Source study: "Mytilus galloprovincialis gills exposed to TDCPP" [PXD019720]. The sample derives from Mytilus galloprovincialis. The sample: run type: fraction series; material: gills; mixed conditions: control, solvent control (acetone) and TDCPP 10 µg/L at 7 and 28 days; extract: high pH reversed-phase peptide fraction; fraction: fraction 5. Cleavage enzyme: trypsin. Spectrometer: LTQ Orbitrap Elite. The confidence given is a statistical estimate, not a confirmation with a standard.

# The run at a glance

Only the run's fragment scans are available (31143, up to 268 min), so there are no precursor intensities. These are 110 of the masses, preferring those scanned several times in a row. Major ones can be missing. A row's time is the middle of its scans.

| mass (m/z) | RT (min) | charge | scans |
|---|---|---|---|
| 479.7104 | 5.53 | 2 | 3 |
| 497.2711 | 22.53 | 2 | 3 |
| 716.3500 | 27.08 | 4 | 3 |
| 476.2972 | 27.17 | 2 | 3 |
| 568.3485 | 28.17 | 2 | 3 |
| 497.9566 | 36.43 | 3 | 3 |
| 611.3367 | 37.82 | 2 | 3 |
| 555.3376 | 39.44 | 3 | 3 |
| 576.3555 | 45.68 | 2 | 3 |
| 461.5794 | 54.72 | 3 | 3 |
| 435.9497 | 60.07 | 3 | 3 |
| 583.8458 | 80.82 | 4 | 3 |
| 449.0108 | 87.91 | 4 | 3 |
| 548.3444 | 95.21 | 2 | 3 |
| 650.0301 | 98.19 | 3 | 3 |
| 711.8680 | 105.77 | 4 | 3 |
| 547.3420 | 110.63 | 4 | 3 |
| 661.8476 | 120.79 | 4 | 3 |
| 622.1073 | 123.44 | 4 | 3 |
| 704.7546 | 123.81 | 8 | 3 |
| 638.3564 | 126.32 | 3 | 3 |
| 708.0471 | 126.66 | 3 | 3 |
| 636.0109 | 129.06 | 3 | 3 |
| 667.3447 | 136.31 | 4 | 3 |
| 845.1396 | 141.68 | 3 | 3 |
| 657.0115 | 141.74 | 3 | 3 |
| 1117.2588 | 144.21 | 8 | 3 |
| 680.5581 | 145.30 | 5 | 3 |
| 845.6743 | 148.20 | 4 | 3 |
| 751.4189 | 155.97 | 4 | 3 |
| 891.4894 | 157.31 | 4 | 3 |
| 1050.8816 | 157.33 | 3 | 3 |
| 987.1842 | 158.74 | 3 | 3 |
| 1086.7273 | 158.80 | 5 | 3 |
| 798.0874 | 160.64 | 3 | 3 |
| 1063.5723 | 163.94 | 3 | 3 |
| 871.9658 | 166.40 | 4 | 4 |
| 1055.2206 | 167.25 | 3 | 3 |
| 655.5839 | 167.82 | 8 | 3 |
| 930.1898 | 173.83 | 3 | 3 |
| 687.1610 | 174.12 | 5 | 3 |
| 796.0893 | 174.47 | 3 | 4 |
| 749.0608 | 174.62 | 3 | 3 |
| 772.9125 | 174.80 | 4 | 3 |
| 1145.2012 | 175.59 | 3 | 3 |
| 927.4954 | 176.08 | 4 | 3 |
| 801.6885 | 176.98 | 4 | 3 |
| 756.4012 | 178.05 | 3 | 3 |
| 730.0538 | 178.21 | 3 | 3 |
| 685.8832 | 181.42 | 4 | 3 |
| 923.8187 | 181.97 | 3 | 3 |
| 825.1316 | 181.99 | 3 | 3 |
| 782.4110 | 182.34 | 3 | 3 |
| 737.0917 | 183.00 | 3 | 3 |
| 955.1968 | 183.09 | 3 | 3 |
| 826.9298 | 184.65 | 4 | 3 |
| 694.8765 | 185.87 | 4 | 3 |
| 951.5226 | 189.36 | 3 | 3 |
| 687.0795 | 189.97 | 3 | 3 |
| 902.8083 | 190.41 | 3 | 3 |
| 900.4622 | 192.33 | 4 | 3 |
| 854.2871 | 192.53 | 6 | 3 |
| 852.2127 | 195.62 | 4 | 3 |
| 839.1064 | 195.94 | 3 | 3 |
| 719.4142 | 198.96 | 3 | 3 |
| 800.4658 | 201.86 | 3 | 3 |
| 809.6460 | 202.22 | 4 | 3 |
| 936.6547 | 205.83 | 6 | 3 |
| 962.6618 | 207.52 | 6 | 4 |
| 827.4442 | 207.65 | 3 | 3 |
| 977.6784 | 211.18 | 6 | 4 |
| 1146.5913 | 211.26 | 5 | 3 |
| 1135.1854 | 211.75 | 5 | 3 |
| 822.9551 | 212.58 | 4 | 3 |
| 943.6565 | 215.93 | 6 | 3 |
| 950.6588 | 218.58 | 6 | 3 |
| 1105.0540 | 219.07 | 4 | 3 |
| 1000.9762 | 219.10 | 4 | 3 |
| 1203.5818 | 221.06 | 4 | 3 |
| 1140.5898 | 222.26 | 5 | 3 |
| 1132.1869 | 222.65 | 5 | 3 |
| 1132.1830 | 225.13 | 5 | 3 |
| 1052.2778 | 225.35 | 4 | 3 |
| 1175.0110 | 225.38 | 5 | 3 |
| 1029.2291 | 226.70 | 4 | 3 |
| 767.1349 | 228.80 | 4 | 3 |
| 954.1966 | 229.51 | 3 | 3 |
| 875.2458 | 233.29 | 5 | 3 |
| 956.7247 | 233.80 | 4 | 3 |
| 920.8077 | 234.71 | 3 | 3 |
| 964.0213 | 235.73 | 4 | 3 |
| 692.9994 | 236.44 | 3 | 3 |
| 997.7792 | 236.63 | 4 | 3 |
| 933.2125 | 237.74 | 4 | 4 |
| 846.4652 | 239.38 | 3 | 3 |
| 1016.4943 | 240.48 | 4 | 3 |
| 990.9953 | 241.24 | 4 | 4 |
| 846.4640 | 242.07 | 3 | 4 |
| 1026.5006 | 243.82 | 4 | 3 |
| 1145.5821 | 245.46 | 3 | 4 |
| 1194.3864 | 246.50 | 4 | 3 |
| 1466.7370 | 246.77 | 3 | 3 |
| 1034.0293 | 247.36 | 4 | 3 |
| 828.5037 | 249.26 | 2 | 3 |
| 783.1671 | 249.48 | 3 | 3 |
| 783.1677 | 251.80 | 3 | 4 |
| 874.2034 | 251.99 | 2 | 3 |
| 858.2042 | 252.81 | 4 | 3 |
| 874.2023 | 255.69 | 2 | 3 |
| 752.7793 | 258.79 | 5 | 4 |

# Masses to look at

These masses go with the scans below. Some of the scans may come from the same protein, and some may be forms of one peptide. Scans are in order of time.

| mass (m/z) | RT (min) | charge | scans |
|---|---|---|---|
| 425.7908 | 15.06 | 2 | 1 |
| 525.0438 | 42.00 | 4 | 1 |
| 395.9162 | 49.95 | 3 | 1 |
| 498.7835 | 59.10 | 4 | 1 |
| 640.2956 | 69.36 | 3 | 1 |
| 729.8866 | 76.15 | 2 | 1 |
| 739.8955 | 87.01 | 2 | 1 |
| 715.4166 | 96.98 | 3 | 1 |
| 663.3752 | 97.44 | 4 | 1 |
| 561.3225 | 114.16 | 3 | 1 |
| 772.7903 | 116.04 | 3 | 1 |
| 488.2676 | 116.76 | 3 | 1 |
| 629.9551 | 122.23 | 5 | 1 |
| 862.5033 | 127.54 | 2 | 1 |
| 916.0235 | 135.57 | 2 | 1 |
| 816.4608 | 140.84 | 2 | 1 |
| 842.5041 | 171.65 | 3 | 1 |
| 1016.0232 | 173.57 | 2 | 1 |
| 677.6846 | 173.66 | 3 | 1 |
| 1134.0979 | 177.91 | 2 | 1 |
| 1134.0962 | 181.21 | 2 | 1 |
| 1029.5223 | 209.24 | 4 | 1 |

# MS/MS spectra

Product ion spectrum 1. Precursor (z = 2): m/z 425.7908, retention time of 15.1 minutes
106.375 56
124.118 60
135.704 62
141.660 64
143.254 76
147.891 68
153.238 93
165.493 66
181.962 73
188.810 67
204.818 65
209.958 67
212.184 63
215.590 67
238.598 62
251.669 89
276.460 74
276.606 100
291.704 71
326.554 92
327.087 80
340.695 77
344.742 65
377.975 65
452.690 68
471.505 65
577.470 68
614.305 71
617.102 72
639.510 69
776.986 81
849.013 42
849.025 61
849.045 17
Peaks accounted for: none
Suggested sequence: none found

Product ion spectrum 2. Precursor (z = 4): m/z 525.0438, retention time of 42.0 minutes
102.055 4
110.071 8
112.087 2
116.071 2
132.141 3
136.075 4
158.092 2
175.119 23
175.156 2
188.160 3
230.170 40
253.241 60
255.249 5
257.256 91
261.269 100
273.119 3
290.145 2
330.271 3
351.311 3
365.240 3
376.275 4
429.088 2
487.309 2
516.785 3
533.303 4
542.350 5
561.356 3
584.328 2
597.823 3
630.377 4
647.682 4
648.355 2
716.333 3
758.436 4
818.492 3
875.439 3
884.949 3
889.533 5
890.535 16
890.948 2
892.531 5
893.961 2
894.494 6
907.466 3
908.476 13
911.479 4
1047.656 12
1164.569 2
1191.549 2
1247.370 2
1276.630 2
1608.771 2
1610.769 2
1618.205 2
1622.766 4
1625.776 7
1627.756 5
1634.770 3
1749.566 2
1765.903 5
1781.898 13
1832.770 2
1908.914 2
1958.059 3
Peaks accounted for:
230.170 whole tag
175.119 y1
102.055 imm. E
630.377 y3-17
758.436 y4-17
533.303 b5^2+
136.075 imm. Y
516.785 y6^2+
597.823 b6^2+
365.240 a1
273.119 y2-17
112.087 imm. R-17
158.092 y1-17
1276.630 y8
290.145 y2
Suggested sequence: (+229.16)-YK(+229.16)AEDEQQK(+229.16)DR
Assignment confidence: 0.90

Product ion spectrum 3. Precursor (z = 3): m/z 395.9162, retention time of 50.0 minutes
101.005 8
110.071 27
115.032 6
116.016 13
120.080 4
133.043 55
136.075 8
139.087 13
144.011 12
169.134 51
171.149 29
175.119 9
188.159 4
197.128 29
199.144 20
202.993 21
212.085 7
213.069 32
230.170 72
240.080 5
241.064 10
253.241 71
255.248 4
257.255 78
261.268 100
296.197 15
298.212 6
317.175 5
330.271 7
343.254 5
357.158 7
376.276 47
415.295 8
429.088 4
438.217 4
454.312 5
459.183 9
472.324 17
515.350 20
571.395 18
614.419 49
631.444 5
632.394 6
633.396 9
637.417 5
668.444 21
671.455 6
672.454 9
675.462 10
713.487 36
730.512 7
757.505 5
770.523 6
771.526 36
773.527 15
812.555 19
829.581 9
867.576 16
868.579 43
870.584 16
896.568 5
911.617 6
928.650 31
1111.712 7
Peaks accounted for:
230.170 whole tag
133.043 a1
614.419 y3-17
376.276 y1
713.487 y4-17
928.650 y6
515.350 y2-17
812.555 y5-17
296.197 internal PVV
829.581 y5
415.295 y5^2+
357.158 b3
730.512 y4
911.617 y6-17
298.212 internal VVV
240.080 b2-18
631.444 y3
454.312 internal VVVR
438.217 b4-18
Suggested sequence: C(+57.02)PVVVVRK(+229.16)
Assignment confidence: 0.99

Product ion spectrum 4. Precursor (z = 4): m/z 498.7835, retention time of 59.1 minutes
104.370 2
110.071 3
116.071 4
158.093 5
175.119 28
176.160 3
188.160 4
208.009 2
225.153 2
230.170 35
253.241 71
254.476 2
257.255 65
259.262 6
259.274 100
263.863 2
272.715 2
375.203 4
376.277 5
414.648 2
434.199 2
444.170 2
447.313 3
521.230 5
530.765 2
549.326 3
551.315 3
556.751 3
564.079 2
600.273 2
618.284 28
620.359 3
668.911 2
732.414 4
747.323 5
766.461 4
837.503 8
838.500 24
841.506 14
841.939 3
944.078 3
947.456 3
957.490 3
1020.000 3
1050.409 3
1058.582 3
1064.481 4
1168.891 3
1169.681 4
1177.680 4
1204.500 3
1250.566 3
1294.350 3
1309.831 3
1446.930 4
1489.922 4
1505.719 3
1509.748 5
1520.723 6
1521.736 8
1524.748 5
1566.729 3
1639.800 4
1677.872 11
Peaks accounted for:
230.170 whole tag
618.284 y6
175.119 y1
747.323 y7
521.230 y5
158.093 y1-17
549.326 b8^3+
600.273 y6-18
434.199 y4
Suggested sequence: (+229.16)-K(+229.16)WDK(+229.16)EPSSGDR
Assignment confidence: 0.90

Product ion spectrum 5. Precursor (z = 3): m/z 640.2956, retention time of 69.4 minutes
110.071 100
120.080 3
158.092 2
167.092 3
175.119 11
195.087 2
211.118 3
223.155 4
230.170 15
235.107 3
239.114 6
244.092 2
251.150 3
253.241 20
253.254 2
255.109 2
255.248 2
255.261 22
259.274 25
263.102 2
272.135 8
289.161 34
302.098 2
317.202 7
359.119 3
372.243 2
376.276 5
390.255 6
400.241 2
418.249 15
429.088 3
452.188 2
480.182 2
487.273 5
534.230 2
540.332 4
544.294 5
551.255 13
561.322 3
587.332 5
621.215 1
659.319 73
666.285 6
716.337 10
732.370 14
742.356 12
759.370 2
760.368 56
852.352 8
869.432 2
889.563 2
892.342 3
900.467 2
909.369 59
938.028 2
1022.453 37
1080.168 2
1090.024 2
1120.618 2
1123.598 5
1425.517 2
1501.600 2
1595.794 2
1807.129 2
Peaks accounted for:
110.071 imm. H
659.319 b5
909.369 y8
760.368 b6
1022.453 y9
289.161 y2
418.249 b2
230.170 whole tag
732.370 a6
551.255 y4
742.356 b6-18
175.119 y1
852.352 y7
272.135 y2-17
317.202 b1
666.285 y5
390.255 a2
239.114 internal TH
487.273 b3
544.294 b4
223.155 internal HL-28
892.342 y8-17
120.080 imm. F
359.119 internal GGED
235.107 internal DF-28
251.150 internal HL
211.118 internal TH-28
534.230 y4-17
244.092 internal GGE
302.098 internal GED
158.092 y1-17
400.241 b2-18
263.102 internal DF
Suggested sequence: (+229.16)-STS(-18.01)GDTHLGGEDFDNR
Assignment confidence: 0.80
Close rivals: (+229.16)-STSGD(-18.01)THLGGEDFDNR (0.05)
Too few site-determining ions to place the modification firmly.

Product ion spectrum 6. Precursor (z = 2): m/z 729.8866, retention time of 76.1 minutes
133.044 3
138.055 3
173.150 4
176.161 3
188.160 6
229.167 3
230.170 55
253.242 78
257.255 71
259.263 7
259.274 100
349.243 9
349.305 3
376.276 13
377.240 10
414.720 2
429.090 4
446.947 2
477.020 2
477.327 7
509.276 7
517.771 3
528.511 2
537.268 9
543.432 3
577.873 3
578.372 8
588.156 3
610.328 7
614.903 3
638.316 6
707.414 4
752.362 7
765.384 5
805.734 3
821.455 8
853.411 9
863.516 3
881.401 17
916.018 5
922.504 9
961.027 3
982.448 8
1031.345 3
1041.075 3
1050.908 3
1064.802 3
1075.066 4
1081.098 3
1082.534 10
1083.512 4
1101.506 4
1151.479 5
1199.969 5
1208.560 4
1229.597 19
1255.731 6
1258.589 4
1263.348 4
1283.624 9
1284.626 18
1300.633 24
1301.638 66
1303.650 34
Peaks accounted for:
230.170 whole tag
881.401 b5
376.276 y1
377.240 b1
1082.534 y7
922.504 y6
537.268 b2
349.243 a1
853.411 a5
578.372 y3
982.448 b6
821.455 y5
477.327 y2
509.276 a2
752.362 b4
610.328 a3
638.316 b3
707.414 y4
133.044 imm. C(cam)
Suggested sequence: (+229.16)-FC(+57.02)TNETTK(+229.16)
Assignment confidence: 0.99

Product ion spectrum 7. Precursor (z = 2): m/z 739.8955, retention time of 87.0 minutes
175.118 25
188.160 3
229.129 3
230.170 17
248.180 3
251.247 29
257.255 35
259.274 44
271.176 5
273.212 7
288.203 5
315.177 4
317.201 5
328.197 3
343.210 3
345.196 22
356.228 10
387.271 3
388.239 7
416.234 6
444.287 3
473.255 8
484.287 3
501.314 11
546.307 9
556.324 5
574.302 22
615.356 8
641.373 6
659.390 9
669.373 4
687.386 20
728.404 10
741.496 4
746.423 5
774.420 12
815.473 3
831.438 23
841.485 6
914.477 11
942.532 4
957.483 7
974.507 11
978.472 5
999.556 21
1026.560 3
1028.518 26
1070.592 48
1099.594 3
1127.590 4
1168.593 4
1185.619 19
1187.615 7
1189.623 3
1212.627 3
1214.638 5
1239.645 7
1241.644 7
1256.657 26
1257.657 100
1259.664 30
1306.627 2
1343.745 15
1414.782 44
Peaks accounted for:
1070.592 y11-64
1028.518 b9-64
175.118 y1
831.438 b7
574.302 b4
345.196 b1
999.556 y10-64
687.386 b5
230.170 whole tag
774.420 b6
914.477 b8-64
501.314 y4
728.404 y7-64
546.307 a4
659.390 a5
473.255 b3
388.239 a2
841.485 y8-64
416.234 b2
641.373 y6-64
271.176 y2-17
978.472 b8
317.201 a1
746.423 a6
288.203 y2
669.373 b5-18
942.532 y9-64
1127.590 b10-64
484.287 y4-17
387.271 y3
Suggested sequence: (+229.16)-DAGTISGM(+15.99)NVLR
Assignment confidence: 0.99

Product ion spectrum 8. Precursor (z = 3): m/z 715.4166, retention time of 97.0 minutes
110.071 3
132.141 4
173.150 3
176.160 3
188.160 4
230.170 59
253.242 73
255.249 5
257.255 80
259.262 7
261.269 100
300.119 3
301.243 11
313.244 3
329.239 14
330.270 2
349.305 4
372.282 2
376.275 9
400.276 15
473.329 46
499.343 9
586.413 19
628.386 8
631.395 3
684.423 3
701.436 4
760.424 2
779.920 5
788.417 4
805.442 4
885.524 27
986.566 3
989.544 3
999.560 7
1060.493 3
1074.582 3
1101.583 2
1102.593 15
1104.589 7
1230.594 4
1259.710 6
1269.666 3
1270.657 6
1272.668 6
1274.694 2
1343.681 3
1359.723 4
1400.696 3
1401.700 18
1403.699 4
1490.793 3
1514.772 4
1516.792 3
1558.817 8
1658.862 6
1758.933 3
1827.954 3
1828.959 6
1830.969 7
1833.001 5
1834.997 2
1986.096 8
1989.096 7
Peaks accounted for:
230.170 whole tag
473.329 y2
885.524 y6
586.413 y3
400.276 b2
329.239 b1
301.243 a1
376.275 y1
499.343 b3
1558.817 b10
628.386 b4
999.560 y7
1259.710 b7
779.920 b10^2+
701.436 y4
788.417 b5
300.119 internal PSD
372.282 a2
760.424 a5
Suggested sequence: (+229.16)-VAVEC(+57.02)K(+229.16)NPSDLPK(+229.16)
Assignment confidence: 0.99

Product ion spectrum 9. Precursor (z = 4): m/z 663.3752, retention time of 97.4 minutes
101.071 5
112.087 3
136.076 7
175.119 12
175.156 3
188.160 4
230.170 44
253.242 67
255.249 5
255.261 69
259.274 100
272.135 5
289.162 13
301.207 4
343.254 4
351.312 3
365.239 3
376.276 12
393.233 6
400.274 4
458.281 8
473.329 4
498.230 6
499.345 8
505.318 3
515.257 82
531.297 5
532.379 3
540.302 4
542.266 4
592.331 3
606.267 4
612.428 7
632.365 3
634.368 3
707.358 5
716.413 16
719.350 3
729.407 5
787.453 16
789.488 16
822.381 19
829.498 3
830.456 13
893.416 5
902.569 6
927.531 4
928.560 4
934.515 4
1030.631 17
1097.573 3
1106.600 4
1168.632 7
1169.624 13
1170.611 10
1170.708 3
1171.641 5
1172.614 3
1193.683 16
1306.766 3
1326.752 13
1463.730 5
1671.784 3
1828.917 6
Peaks accounted for:
515.257 y4
230.170 whole tag
1030.631 b5
1193.683 b6
789.488 b3
289.162 y2
175.119 y1
136.076 imm. Y
498.230 y4-17
902.569 b4
729.407 y10^2+
272.135 y2-17
101.071 imm. Q
1306.766 b7
112.087 imm. R-17
Suggested sequence: (+229.16)-K(+229.16)SDLQYITQQK(+229.16)DPENR
Assignment confidence: 0.99

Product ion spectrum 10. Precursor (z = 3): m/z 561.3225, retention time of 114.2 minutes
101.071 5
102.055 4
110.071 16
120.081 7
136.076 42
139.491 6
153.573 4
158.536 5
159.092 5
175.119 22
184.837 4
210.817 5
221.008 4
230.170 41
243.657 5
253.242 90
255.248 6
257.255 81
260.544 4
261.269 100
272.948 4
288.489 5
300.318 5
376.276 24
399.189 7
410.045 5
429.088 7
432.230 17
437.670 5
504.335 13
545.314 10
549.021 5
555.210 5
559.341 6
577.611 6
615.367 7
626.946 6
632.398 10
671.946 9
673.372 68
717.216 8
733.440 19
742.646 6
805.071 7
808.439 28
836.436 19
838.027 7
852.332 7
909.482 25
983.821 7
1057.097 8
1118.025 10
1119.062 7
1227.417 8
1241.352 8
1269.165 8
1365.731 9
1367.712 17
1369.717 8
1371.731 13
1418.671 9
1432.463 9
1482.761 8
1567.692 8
Peaks accounted for:
673.372 b4
136.076 imm. Y
230.170 whole tag
808.439 a5
376.276 y1
836.436 b5
733.440 y4
432.230 b2
504.335 y2
545.314 b3
632.398 y3
615.367 y3-17
101.071 imm. Q
Suggested sequence: (+229.16)-SDLQYITQQK(+229.16)
Assignment confidence: 0.99

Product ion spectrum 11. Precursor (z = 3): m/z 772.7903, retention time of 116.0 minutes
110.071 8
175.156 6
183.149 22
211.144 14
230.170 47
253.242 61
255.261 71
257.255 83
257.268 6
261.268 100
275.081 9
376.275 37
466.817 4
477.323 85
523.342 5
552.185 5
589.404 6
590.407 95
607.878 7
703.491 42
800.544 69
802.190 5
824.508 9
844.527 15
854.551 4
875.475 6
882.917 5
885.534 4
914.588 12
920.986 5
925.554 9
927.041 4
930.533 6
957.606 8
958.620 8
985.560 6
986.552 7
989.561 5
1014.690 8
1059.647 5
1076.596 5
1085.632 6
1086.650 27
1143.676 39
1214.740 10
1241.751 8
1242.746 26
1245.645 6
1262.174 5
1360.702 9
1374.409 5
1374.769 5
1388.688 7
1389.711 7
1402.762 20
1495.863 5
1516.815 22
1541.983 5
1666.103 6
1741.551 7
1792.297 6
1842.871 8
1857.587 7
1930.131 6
Peaks accounted for:
590.407 y3
477.323 y2
800.544 y5
230.170 whole tag
703.491 y4
1143.676 b6
376.275 y1
1086.650 b5
1242.746 b7
1516.815 b9
183.149 internal PI-28
1402.762 b8
844.527 b3
211.144 internal PI
914.588 y6
275.081 internal C(+57.02)N
957.606 b4
Suggested sequence: (+229.16)-QK(+229.16)ELEGVC(+57.02)NPIITK(+229.16)
Assignment confidence: 0.99

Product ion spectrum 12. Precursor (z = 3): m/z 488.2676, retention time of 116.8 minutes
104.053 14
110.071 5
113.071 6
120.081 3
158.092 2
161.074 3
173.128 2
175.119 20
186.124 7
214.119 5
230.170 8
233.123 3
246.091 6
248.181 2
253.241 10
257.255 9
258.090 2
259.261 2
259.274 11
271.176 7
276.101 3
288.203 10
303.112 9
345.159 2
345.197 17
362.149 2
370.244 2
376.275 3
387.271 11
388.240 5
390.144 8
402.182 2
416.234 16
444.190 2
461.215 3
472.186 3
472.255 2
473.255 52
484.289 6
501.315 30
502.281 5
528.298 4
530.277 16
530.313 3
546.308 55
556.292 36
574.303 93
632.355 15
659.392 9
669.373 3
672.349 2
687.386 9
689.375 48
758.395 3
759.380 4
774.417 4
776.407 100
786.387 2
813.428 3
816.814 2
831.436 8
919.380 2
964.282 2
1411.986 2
Relative to scan 7, this peptide measures about 16.00 Da lighter. The peaks in common include scan 7's b4, b5, b6, b7, y1, y2, y3 and y4.
Peaks accounted for:
776.407 y7
574.303 b4
546.308 a4
473.255 b3
689.375 y6
556.292 b4-18
501.315 y4
175.119 y1
345.197 b1
416.234 b2
632.355 y5
104.053 imm. M
387.271 y3
288.203 y2
303.112 internal GMN
659.392 a5
687.386 b5
390.144 internal SGMN
831.436 b7
230.170 whole tag
271.176 y2-17
186.124 internal NV-28
246.091 internal MN
484.289 y4-17
388.240 a2
214.119 internal NV
759.380 y7-17
774.417 b6
276.101 internal SGM
758.395 y7-18
669.373 b5-18
813.428 b7-18
672.349 y6-17
158.092 y1-17
402.182 internal GMNV
258.090 internal SGM-18
370.244 y3-17
345.159 internal MNV
Suggested sequence: (+229.16)-DAGTISGMNVLR
Assignment confidence: 0.99

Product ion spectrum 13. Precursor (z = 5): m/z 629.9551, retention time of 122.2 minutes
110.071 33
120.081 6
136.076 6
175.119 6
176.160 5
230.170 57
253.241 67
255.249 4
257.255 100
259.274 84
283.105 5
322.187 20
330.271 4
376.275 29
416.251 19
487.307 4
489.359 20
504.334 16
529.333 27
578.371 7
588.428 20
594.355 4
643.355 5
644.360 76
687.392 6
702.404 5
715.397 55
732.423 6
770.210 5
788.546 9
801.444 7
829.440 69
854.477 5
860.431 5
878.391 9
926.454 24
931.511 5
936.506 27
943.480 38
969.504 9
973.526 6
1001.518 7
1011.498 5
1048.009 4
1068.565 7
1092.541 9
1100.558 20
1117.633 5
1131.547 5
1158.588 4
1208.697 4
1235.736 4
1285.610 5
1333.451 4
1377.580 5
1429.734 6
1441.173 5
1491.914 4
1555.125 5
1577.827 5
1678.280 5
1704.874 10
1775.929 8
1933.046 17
Peaks accounted for:
644.360 b3
829.440 b5
230.170 whole tag
715.397 b4
943.480 b6
110.071 imm. H
376.275 y1
936.506 b12^2+
529.333 b2
926.454 b6-17
416.251 b1
504.334 y2
801.444 a5
1001.518 b13-17^2+
120.081 imm. F
687.392 internal AEK(+229.16)E
702.404 y7^2+
487.307 y2-17
Suggested sequence: (+229.16)-WLDANNLAEK(+229.16)EEFEHK(+229.16)QK(+229.16)
Assignment confidence: 0.99
Apparently also in the isolation window: (+229.16)-QVHNLVDEFTTK(+229.16), 3+, precursor 630.36. Ions: y3 578.371, b3 594.355, y5 854.477, y6 969.504

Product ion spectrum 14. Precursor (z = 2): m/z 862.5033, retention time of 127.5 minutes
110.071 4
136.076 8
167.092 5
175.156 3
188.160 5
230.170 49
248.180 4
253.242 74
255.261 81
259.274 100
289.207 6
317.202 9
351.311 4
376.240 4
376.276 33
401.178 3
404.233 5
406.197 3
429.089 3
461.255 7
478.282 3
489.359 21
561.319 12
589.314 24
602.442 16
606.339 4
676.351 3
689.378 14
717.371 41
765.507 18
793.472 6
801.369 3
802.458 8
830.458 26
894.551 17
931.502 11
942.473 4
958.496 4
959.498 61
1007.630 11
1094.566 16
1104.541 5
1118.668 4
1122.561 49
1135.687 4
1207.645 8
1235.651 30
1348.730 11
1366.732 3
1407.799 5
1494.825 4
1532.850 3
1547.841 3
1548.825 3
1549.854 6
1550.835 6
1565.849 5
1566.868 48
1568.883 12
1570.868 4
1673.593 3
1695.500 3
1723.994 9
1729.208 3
Peaks accounted for:
959.498 b7
230.170 whole tag
1122.561 b8
717.371 b5
376.276 y1
1235.651 b9
830.458 b6
589.314 b4
489.359 y2
765.507 y4
894.551 y5
602.442 y3
1094.566 a8
689.378 a5
561.319 a4
1348.730 b10
931.502 a7
1007.630 y6
317.202 b1
1723.994 parent
802.458 a6
1207.645 a9
136.076 imm. Y
461.255 b3
289.207 a1
404.233 b2
1407.799 y10
1135.687 y7
942.473 b7-17
376.240 a2
1118.668 y7-17
406.197 internal LEY
401.178 internal SGQQ
Suggested sequence: (+229.16)-SSGQQLEYIIK(+229.16)
Assignment confidence: 0.99

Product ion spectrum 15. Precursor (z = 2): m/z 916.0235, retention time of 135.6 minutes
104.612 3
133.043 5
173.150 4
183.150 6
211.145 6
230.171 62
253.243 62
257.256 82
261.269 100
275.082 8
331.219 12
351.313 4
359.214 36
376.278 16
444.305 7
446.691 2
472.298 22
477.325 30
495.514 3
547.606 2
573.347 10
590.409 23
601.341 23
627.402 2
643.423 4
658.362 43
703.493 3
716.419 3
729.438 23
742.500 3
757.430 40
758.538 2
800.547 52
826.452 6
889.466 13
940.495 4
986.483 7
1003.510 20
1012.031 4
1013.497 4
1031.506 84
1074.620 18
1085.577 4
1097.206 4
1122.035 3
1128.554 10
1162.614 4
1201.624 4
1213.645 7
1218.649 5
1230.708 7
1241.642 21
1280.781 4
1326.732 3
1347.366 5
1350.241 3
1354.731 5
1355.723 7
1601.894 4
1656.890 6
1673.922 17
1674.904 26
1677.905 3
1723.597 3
Relative to scan 11, the neutral mass is about 485.32 Da lighter. The peaks in common include that scan's y1, y2, y3, y4 and y5. Moved by the same mass: that scan's b3 to 359.214 (b1 here), b4 to 472.298 (b2 here), b5 to 601.341 (b3 here), b6 to 658.362 (b4 here), b7 to 757.430 (b5 here).
Peaks accounted for:
1031.506 b7
230.171 whole tag
800.547 y5
658.362 b4
757.430 b5
359.214 b1
477.325 y2
601.341 b3
729.438 a5
590.409 y3
472.298 b2
1241.642 b9
1003.510 a7
1074.620 y7
376.278 y1
331.219 a1
1128.554 b8
573.347 a3
275.082 internal C(+57.02)N
1230.708 y9
1213.645 a9
444.305 a2
183.150 internal PI-28
211.145 internal PI
133.043 imm. C(cam)
1354.731 b10
1013.497 b7-18
1326.732 a10
703.493 y4
Suggested sequence: (+229.16)-ELEGVC(+57.02)NPIITK(+229.16)
Assignment confidence: 0.99

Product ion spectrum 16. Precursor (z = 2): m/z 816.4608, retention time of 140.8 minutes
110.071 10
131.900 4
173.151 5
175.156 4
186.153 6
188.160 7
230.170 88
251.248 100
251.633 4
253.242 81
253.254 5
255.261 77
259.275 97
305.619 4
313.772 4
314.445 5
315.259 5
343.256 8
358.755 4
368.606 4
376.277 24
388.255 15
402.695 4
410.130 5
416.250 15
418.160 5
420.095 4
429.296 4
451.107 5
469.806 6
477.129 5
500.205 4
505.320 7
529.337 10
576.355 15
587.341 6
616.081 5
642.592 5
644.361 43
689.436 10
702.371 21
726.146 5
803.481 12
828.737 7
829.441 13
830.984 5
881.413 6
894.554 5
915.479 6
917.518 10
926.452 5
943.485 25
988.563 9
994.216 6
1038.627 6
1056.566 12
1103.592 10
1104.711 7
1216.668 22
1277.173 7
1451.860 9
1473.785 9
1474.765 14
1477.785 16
Relative to scan 13, the neutral mass is about 1513.83 Da lighter. Recurring here: scan 13's b1, b2, b3, b5, b6 and y1.
Peaks accounted for:
230.170 whole tag
644.361 b3
943.485 b6
376.277 y1
1216.668 y9
388.255 a1
416.250 b1
576.355 y3
829.441 b5
803.481 y5
1056.566 b7
1103.592 y8
689.436 y4
917.518 y6
529.337 b2
988.563 y7
505.320 y2
926.452 b6-17
Suggested sequence: (+229.16)-WLDANNLAEK(+229.16)
Assignment confidence: 0.99

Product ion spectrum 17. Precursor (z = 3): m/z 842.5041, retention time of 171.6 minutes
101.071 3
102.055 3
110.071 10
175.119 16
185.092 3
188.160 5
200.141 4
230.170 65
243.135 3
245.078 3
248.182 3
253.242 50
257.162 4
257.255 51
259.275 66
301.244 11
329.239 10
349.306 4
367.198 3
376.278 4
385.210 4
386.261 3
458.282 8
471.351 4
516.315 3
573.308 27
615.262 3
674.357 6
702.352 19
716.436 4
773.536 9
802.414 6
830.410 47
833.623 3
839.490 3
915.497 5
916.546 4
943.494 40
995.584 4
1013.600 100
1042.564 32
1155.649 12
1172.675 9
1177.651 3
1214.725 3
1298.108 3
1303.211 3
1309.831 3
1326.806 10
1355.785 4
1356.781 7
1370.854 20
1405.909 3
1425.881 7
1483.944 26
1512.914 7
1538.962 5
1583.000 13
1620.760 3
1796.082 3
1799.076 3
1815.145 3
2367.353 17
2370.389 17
Peaks accounted for:
1013.600 y9
230.170 whole tag
830.410 b5
943.494 b6
1042.564 b7
573.308 b3
1483.944 y11
1370.854 y10
702.352 b4
175.119 y1
1583.000 y12
1155.649 b8
301.244 a1
329.239 b1
458.282 b2
1512.914 b9
802.414 a5
674.357 a4
915.497 a6
995.584 y9-18
471.351 internal LK(+229.16)
385.210 internal PSLS
916.546 y8
257.162 y2-17
716.436 y6
102.055 imm. E
245.078 internal ED
185.092 internal PS
243.135 internal IE
516.315 y4
101.071 imm. Q
Suggested sequence: (+229.16)-VEDEQLVLK(+229.16)PSLSIELVR
Assignment confidence: 0.99

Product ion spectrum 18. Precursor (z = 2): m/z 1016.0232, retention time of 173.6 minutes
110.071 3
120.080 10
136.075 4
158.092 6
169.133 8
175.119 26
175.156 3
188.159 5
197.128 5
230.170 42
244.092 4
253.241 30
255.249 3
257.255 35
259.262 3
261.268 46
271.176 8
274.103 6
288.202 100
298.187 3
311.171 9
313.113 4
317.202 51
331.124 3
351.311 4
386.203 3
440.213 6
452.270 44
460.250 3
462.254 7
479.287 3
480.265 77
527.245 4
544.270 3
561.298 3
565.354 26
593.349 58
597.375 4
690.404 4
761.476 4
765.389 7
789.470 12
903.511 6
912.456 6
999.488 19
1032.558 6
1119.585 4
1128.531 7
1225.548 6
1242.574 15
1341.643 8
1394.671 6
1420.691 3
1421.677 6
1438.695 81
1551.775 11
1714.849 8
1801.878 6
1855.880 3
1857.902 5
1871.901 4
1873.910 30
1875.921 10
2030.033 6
Peaks accounted for:
288.202 y2
1438.695 y13
480.265 b2
593.349 b3
317.202 b1
452.270 a2
230.170 whole tag
565.354 a3
175.119 y1
999.488 y9
1242.574 y11
789.470 b5
1551.775 y14
120.080 imm. F
311.171 internal PVN
1714.849 y15
169.133 internal PV-28
271.176 y2-17
1341.643 y12
462.254 b2-18
765.389 y7
1128.531 y10
912.456 y8
440.213 internal PVNE
903.511 b6
1421.677 y13-17
158.092 y1-17
1225.548 y11-17
274.103 internal TGD
1032.558 b7
197.128 internal PV
1119.585 b8
244.092 internal NE
761.476 a5
527.245 internal PVNES
136.075 imm. Y
690.404 b4
313.113 internal NES-18
544.270 y5-17
561.298 y5
386.203 y3-17
460.250 y4
1420.691 y13-18
331.124 internal NES
Suggested sequence: (+229.16)-SYLPVNESFGFTGDLR
Assignment confidence: 0.99

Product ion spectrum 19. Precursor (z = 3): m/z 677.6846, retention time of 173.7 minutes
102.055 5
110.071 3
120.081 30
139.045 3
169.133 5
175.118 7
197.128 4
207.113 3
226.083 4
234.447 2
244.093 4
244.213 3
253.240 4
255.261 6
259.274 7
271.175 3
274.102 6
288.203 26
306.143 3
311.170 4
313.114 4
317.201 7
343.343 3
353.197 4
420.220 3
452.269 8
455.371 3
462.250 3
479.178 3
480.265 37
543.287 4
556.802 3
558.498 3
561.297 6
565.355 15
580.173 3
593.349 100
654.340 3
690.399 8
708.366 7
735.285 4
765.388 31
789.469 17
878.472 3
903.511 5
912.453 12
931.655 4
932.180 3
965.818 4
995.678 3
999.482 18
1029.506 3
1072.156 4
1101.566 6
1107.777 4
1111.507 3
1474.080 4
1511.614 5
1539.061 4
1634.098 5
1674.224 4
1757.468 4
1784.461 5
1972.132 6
Same neutral mass as scan 18, at another charge and at about the same time. Shared peaks include scan 18's b5, b6, y1, y2, y5, y7, y8 and y9.
Peaks accounted for:
593.349 b3
480.265 b2
765.388 y7
120.081 imm. F
288.203 y2
999.482 y9
789.469 b5
565.355 a3
912.453 y8
690.399 b4
452.269 a2
708.366 y6
175.118 y1
317.201 b1
1101.566 b8-18
274.102 internal TGD
561.297 y5
169.133 internal PV-28
903.511 b6
102.055 imm. E
244.093 internal NE
311.170 internal PVN
197.128 internal PV
543.287 y5-18
226.083 internal NE-18
1111.507 y10-17
306.143 internal GFT
462.250 b2-18
271.175 y2-17
Suggested sequence: (+229.16)-SYLPVNESFGFTGDLR
Assignment confidence: 0.99

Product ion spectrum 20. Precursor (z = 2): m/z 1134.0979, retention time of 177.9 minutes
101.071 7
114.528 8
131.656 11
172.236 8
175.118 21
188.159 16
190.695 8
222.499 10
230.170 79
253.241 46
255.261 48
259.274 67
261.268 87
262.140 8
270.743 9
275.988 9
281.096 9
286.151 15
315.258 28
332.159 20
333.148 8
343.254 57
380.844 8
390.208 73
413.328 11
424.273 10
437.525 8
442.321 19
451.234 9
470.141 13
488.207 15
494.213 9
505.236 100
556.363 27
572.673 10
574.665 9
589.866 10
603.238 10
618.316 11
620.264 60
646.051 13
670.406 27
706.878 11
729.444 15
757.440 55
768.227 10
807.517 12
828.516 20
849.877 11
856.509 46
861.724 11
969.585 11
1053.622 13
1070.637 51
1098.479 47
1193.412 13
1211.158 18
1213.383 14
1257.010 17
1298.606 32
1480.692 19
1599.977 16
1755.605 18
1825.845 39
Peaks accounted for:
505.236 y4
230.170 whole tag
390.208 y3
620.264 y5
343.254 b1
757.440 b5
1070.637 b8
1098.479 y9
856.509 b6
1825.845 y16
1298.606 y11
315.258 a1
670.406 b4
556.363 b3
175.118 y1
332.159 internal PAY
828.516 a6
442.321 b2
729.444 a5
488.207 y4-17
286.151 y2-17
1053.622 b8-17
969.585 b7
603.238 y5-17
101.071 imm. Q
Suggested sequence: (+229.16)-LVNNSVITVPAYFN(+0.98)DSQR
Assignment confidence: 0.99

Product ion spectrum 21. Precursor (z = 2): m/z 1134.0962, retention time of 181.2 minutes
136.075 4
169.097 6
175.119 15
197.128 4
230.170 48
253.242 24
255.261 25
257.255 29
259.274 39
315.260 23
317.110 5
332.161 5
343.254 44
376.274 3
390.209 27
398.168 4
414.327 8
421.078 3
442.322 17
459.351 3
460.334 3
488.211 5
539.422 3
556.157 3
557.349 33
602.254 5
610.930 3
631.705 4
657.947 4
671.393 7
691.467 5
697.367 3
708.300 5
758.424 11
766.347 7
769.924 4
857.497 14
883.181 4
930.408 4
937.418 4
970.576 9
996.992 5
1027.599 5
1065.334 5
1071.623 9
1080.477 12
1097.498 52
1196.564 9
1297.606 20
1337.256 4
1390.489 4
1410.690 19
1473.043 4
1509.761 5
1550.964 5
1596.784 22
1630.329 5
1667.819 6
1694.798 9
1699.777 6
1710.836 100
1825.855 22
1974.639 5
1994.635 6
Same precursor as scan 20, but 3 min later. A modification may sit on another residue here, which would move the fragments between the two sites. Shared peaks include that scan's b1, b2, y1, y3 and y16.
Peaks accounted for:
1710.836 y15
1097.498 y9
230.170 whole tag
343.254 b1
557.349 b3
390.209 y3
315.260 a1
1825.855 y16
1596.784 y14
1297.606 y11
1410.690 y12
442.322 b2
175.119 y1
857.497 b6
1080.477 y9-17
758.424 b5
970.576 b7
1071.623 b8
1196.564 y10
414.327 a2
671.393 b4
766.347 y6
169.097 internal PA
1509.761 y13
708.300 internal PAYFND
317.110 internal N(+0.98)NS
602.254 y5-17
332.161 internal PAY
488.211 y4-17
197.128 internal VP
136.075 imm. Y
Suggested sequence: (+229.16)-LVN(+0.98)NSVITVPAYFNDSQR
Assignment confidence: 0.98

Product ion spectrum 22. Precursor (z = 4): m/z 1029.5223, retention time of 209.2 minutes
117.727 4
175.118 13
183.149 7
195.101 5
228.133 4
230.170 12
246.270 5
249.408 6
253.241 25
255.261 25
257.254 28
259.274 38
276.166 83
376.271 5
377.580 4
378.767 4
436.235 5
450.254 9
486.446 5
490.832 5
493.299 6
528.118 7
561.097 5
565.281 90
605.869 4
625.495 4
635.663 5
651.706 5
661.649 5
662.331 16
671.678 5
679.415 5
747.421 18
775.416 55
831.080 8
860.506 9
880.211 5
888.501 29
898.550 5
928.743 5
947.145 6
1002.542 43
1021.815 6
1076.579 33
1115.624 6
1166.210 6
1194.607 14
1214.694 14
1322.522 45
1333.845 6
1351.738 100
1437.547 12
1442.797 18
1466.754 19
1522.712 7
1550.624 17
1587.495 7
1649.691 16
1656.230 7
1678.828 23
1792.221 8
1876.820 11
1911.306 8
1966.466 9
Peaks accounted for:
1351.738 y9
565.281 b3
276.166 y2
775.416 b5
1002.542 b7
888.501 b6
1678.828 y12
1466.754 y10
1442.797 b11
747.421 a5
662.331 b4
1214.694 b9
175.118 y1
230.170 whole tag
860.506 a6
450.254 b2
1115.624 b8
228.133 internal LN
Suggested sequence: (+229.16)-GYDPLLNLVLDGC(+57.02)TEYLRDPDDPYK(+229.16)LTEDTR
Assignment confidence: 0.90

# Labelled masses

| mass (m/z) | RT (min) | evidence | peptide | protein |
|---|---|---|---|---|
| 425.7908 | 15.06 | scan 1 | no label | - |
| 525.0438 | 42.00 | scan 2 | (+229.16)-YK(+229.16)AEDEQQK(+229.16)DR | Heat shock 70kDa protein 1/8 (A0A8B6E734) |
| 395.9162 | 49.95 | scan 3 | C(+57.02)PVVVVRK(+229.16) | UspA domain-containing protein (A0A8B6GA85) |
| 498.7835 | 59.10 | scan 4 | (+229.16)-K(+229.16)WDK(+229.16)EPSSGDR | Elongation factor 2 (A0A8B6EYD8) |
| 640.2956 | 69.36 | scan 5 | (+229.16)-STS(-18.01)GDTHLGGEDFDNR (site uncertain) | Heat shock 70kDa protein 1/8 (A0A8B6E734) |
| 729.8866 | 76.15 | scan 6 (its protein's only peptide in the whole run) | (+229.16)-FC(+57.02)TNETTK(+229.16) | Phospholysine phosphohistidine inorganic pyrophosphate phosphatase (A0A8B6H5G3) (rests on one peptide) |
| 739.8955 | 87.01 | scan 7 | (+229.16)-DAGTISGM(+15.99)NVLR | Heat shock 70kDa protein 1/8 (A0A8B6E734) |
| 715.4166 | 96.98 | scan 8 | (+229.16)-VAVEC(+57.02)K(+229.16)NPSDLPK(+229.16) | Elongation factor 2 (A0A8B6EYD8) |
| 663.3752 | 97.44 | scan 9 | (+229.16)-K(+229.16)SDLQYITQQK(+229.16)DPENR | Elongation factor 2 (A0A8B6EYD8) |
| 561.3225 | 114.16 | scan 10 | (+229.16)-SDLQYITQQK(+229.16) | Elongation factor 2 (A0A8B6EYD8) |
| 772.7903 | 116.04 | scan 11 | (+229.16)-QK(+229.16)ELEGVC(+57.02)NPIITK(+229.16) | Heat shock 70kDa protein 1/8 (A0A8B6E734) |
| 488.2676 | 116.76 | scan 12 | (+229.16)-DAGTISGMNVLR | Heat shock 70kDa protein 1/8 (A0A8B6E734) |
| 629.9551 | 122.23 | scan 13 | (+229.16)-WLDANNLAEK(+229.16)EEFEHK(+229.16)QK(+229.16) | Heat shock 70kDa protein 1/8 (A0A8B6E734) |
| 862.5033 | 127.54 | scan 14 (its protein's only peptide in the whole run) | (+229.16)-SSGQQLEYIIK(+229.16) | Enoyl-CoA hydratase (A0A8B6H4R2) (rests on one peptide) |
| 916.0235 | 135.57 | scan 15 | (+229.16)-ELEGVC(+57.02)NPIITK(+229.16) | Heat shock 70kDa protein 1/8 (A0A8B6E734) |
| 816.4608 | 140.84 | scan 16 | (+229.16)-WLDANNLAEK(+229.16) | Heat shock 70kDa protein 1/8 (A0A8B6E734) |
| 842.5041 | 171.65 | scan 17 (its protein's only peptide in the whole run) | (+229.16)-VEDEQLVLK(+229.16)PSLSIELVR | Peptidase S54 rhomboid domain-containing protein (A0A8B6CKT6) (rests on one peptide) |
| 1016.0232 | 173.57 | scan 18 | (+229.16)-SYLPVNESFGFTGDLR | Elongation factor 2 (A0A8B6EYD8) |
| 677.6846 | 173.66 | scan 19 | (+229.16)-SYLPVNESFGFTGDLR | Elongation factor 2 (A0A8B6EYD8) |
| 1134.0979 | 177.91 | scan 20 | (+229.16)-LVNNSVITVPAYFN(+0.98)DSQR | Heat shock 70kDa protein 1/8 (A0A8B6E734) |
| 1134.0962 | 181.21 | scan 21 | (+229.16)-LVN(+0.98)NSVITVPAYFNDSQR | Heat shock 70kDa protein 1/8 (A0A8B6E734) |
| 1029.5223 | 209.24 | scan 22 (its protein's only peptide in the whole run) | (+229.16)-GYDPLLNLVLDGC(+57.02)TEYLRDPDDPYK(+229.16)LTEDTR | U6 snRNA-associated Sm-like protein LSm7 (A0A8B6HPS3) (rests on one peptide) |

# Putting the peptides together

- Scans 2, 5, 7, 11, 12, 13, 15, 16, 20 and 21: 8 peptides of Heat shock 70kDa protein 1/8 (MGAL_10B072421, A0A8B6E734). These scans cover residues 139-156, 161-172, 222-237, 526-536 and 581-610 of its 654 residues.
- Scans 4, 8, 9, 10, 18 and 19: 5 peptides of Elongation factor 2 (MGAL_10B026869, A0A8B6EYD8). These scans cover residues 83-98, 261-271, 491-503 and 770-785 of its 842 residues.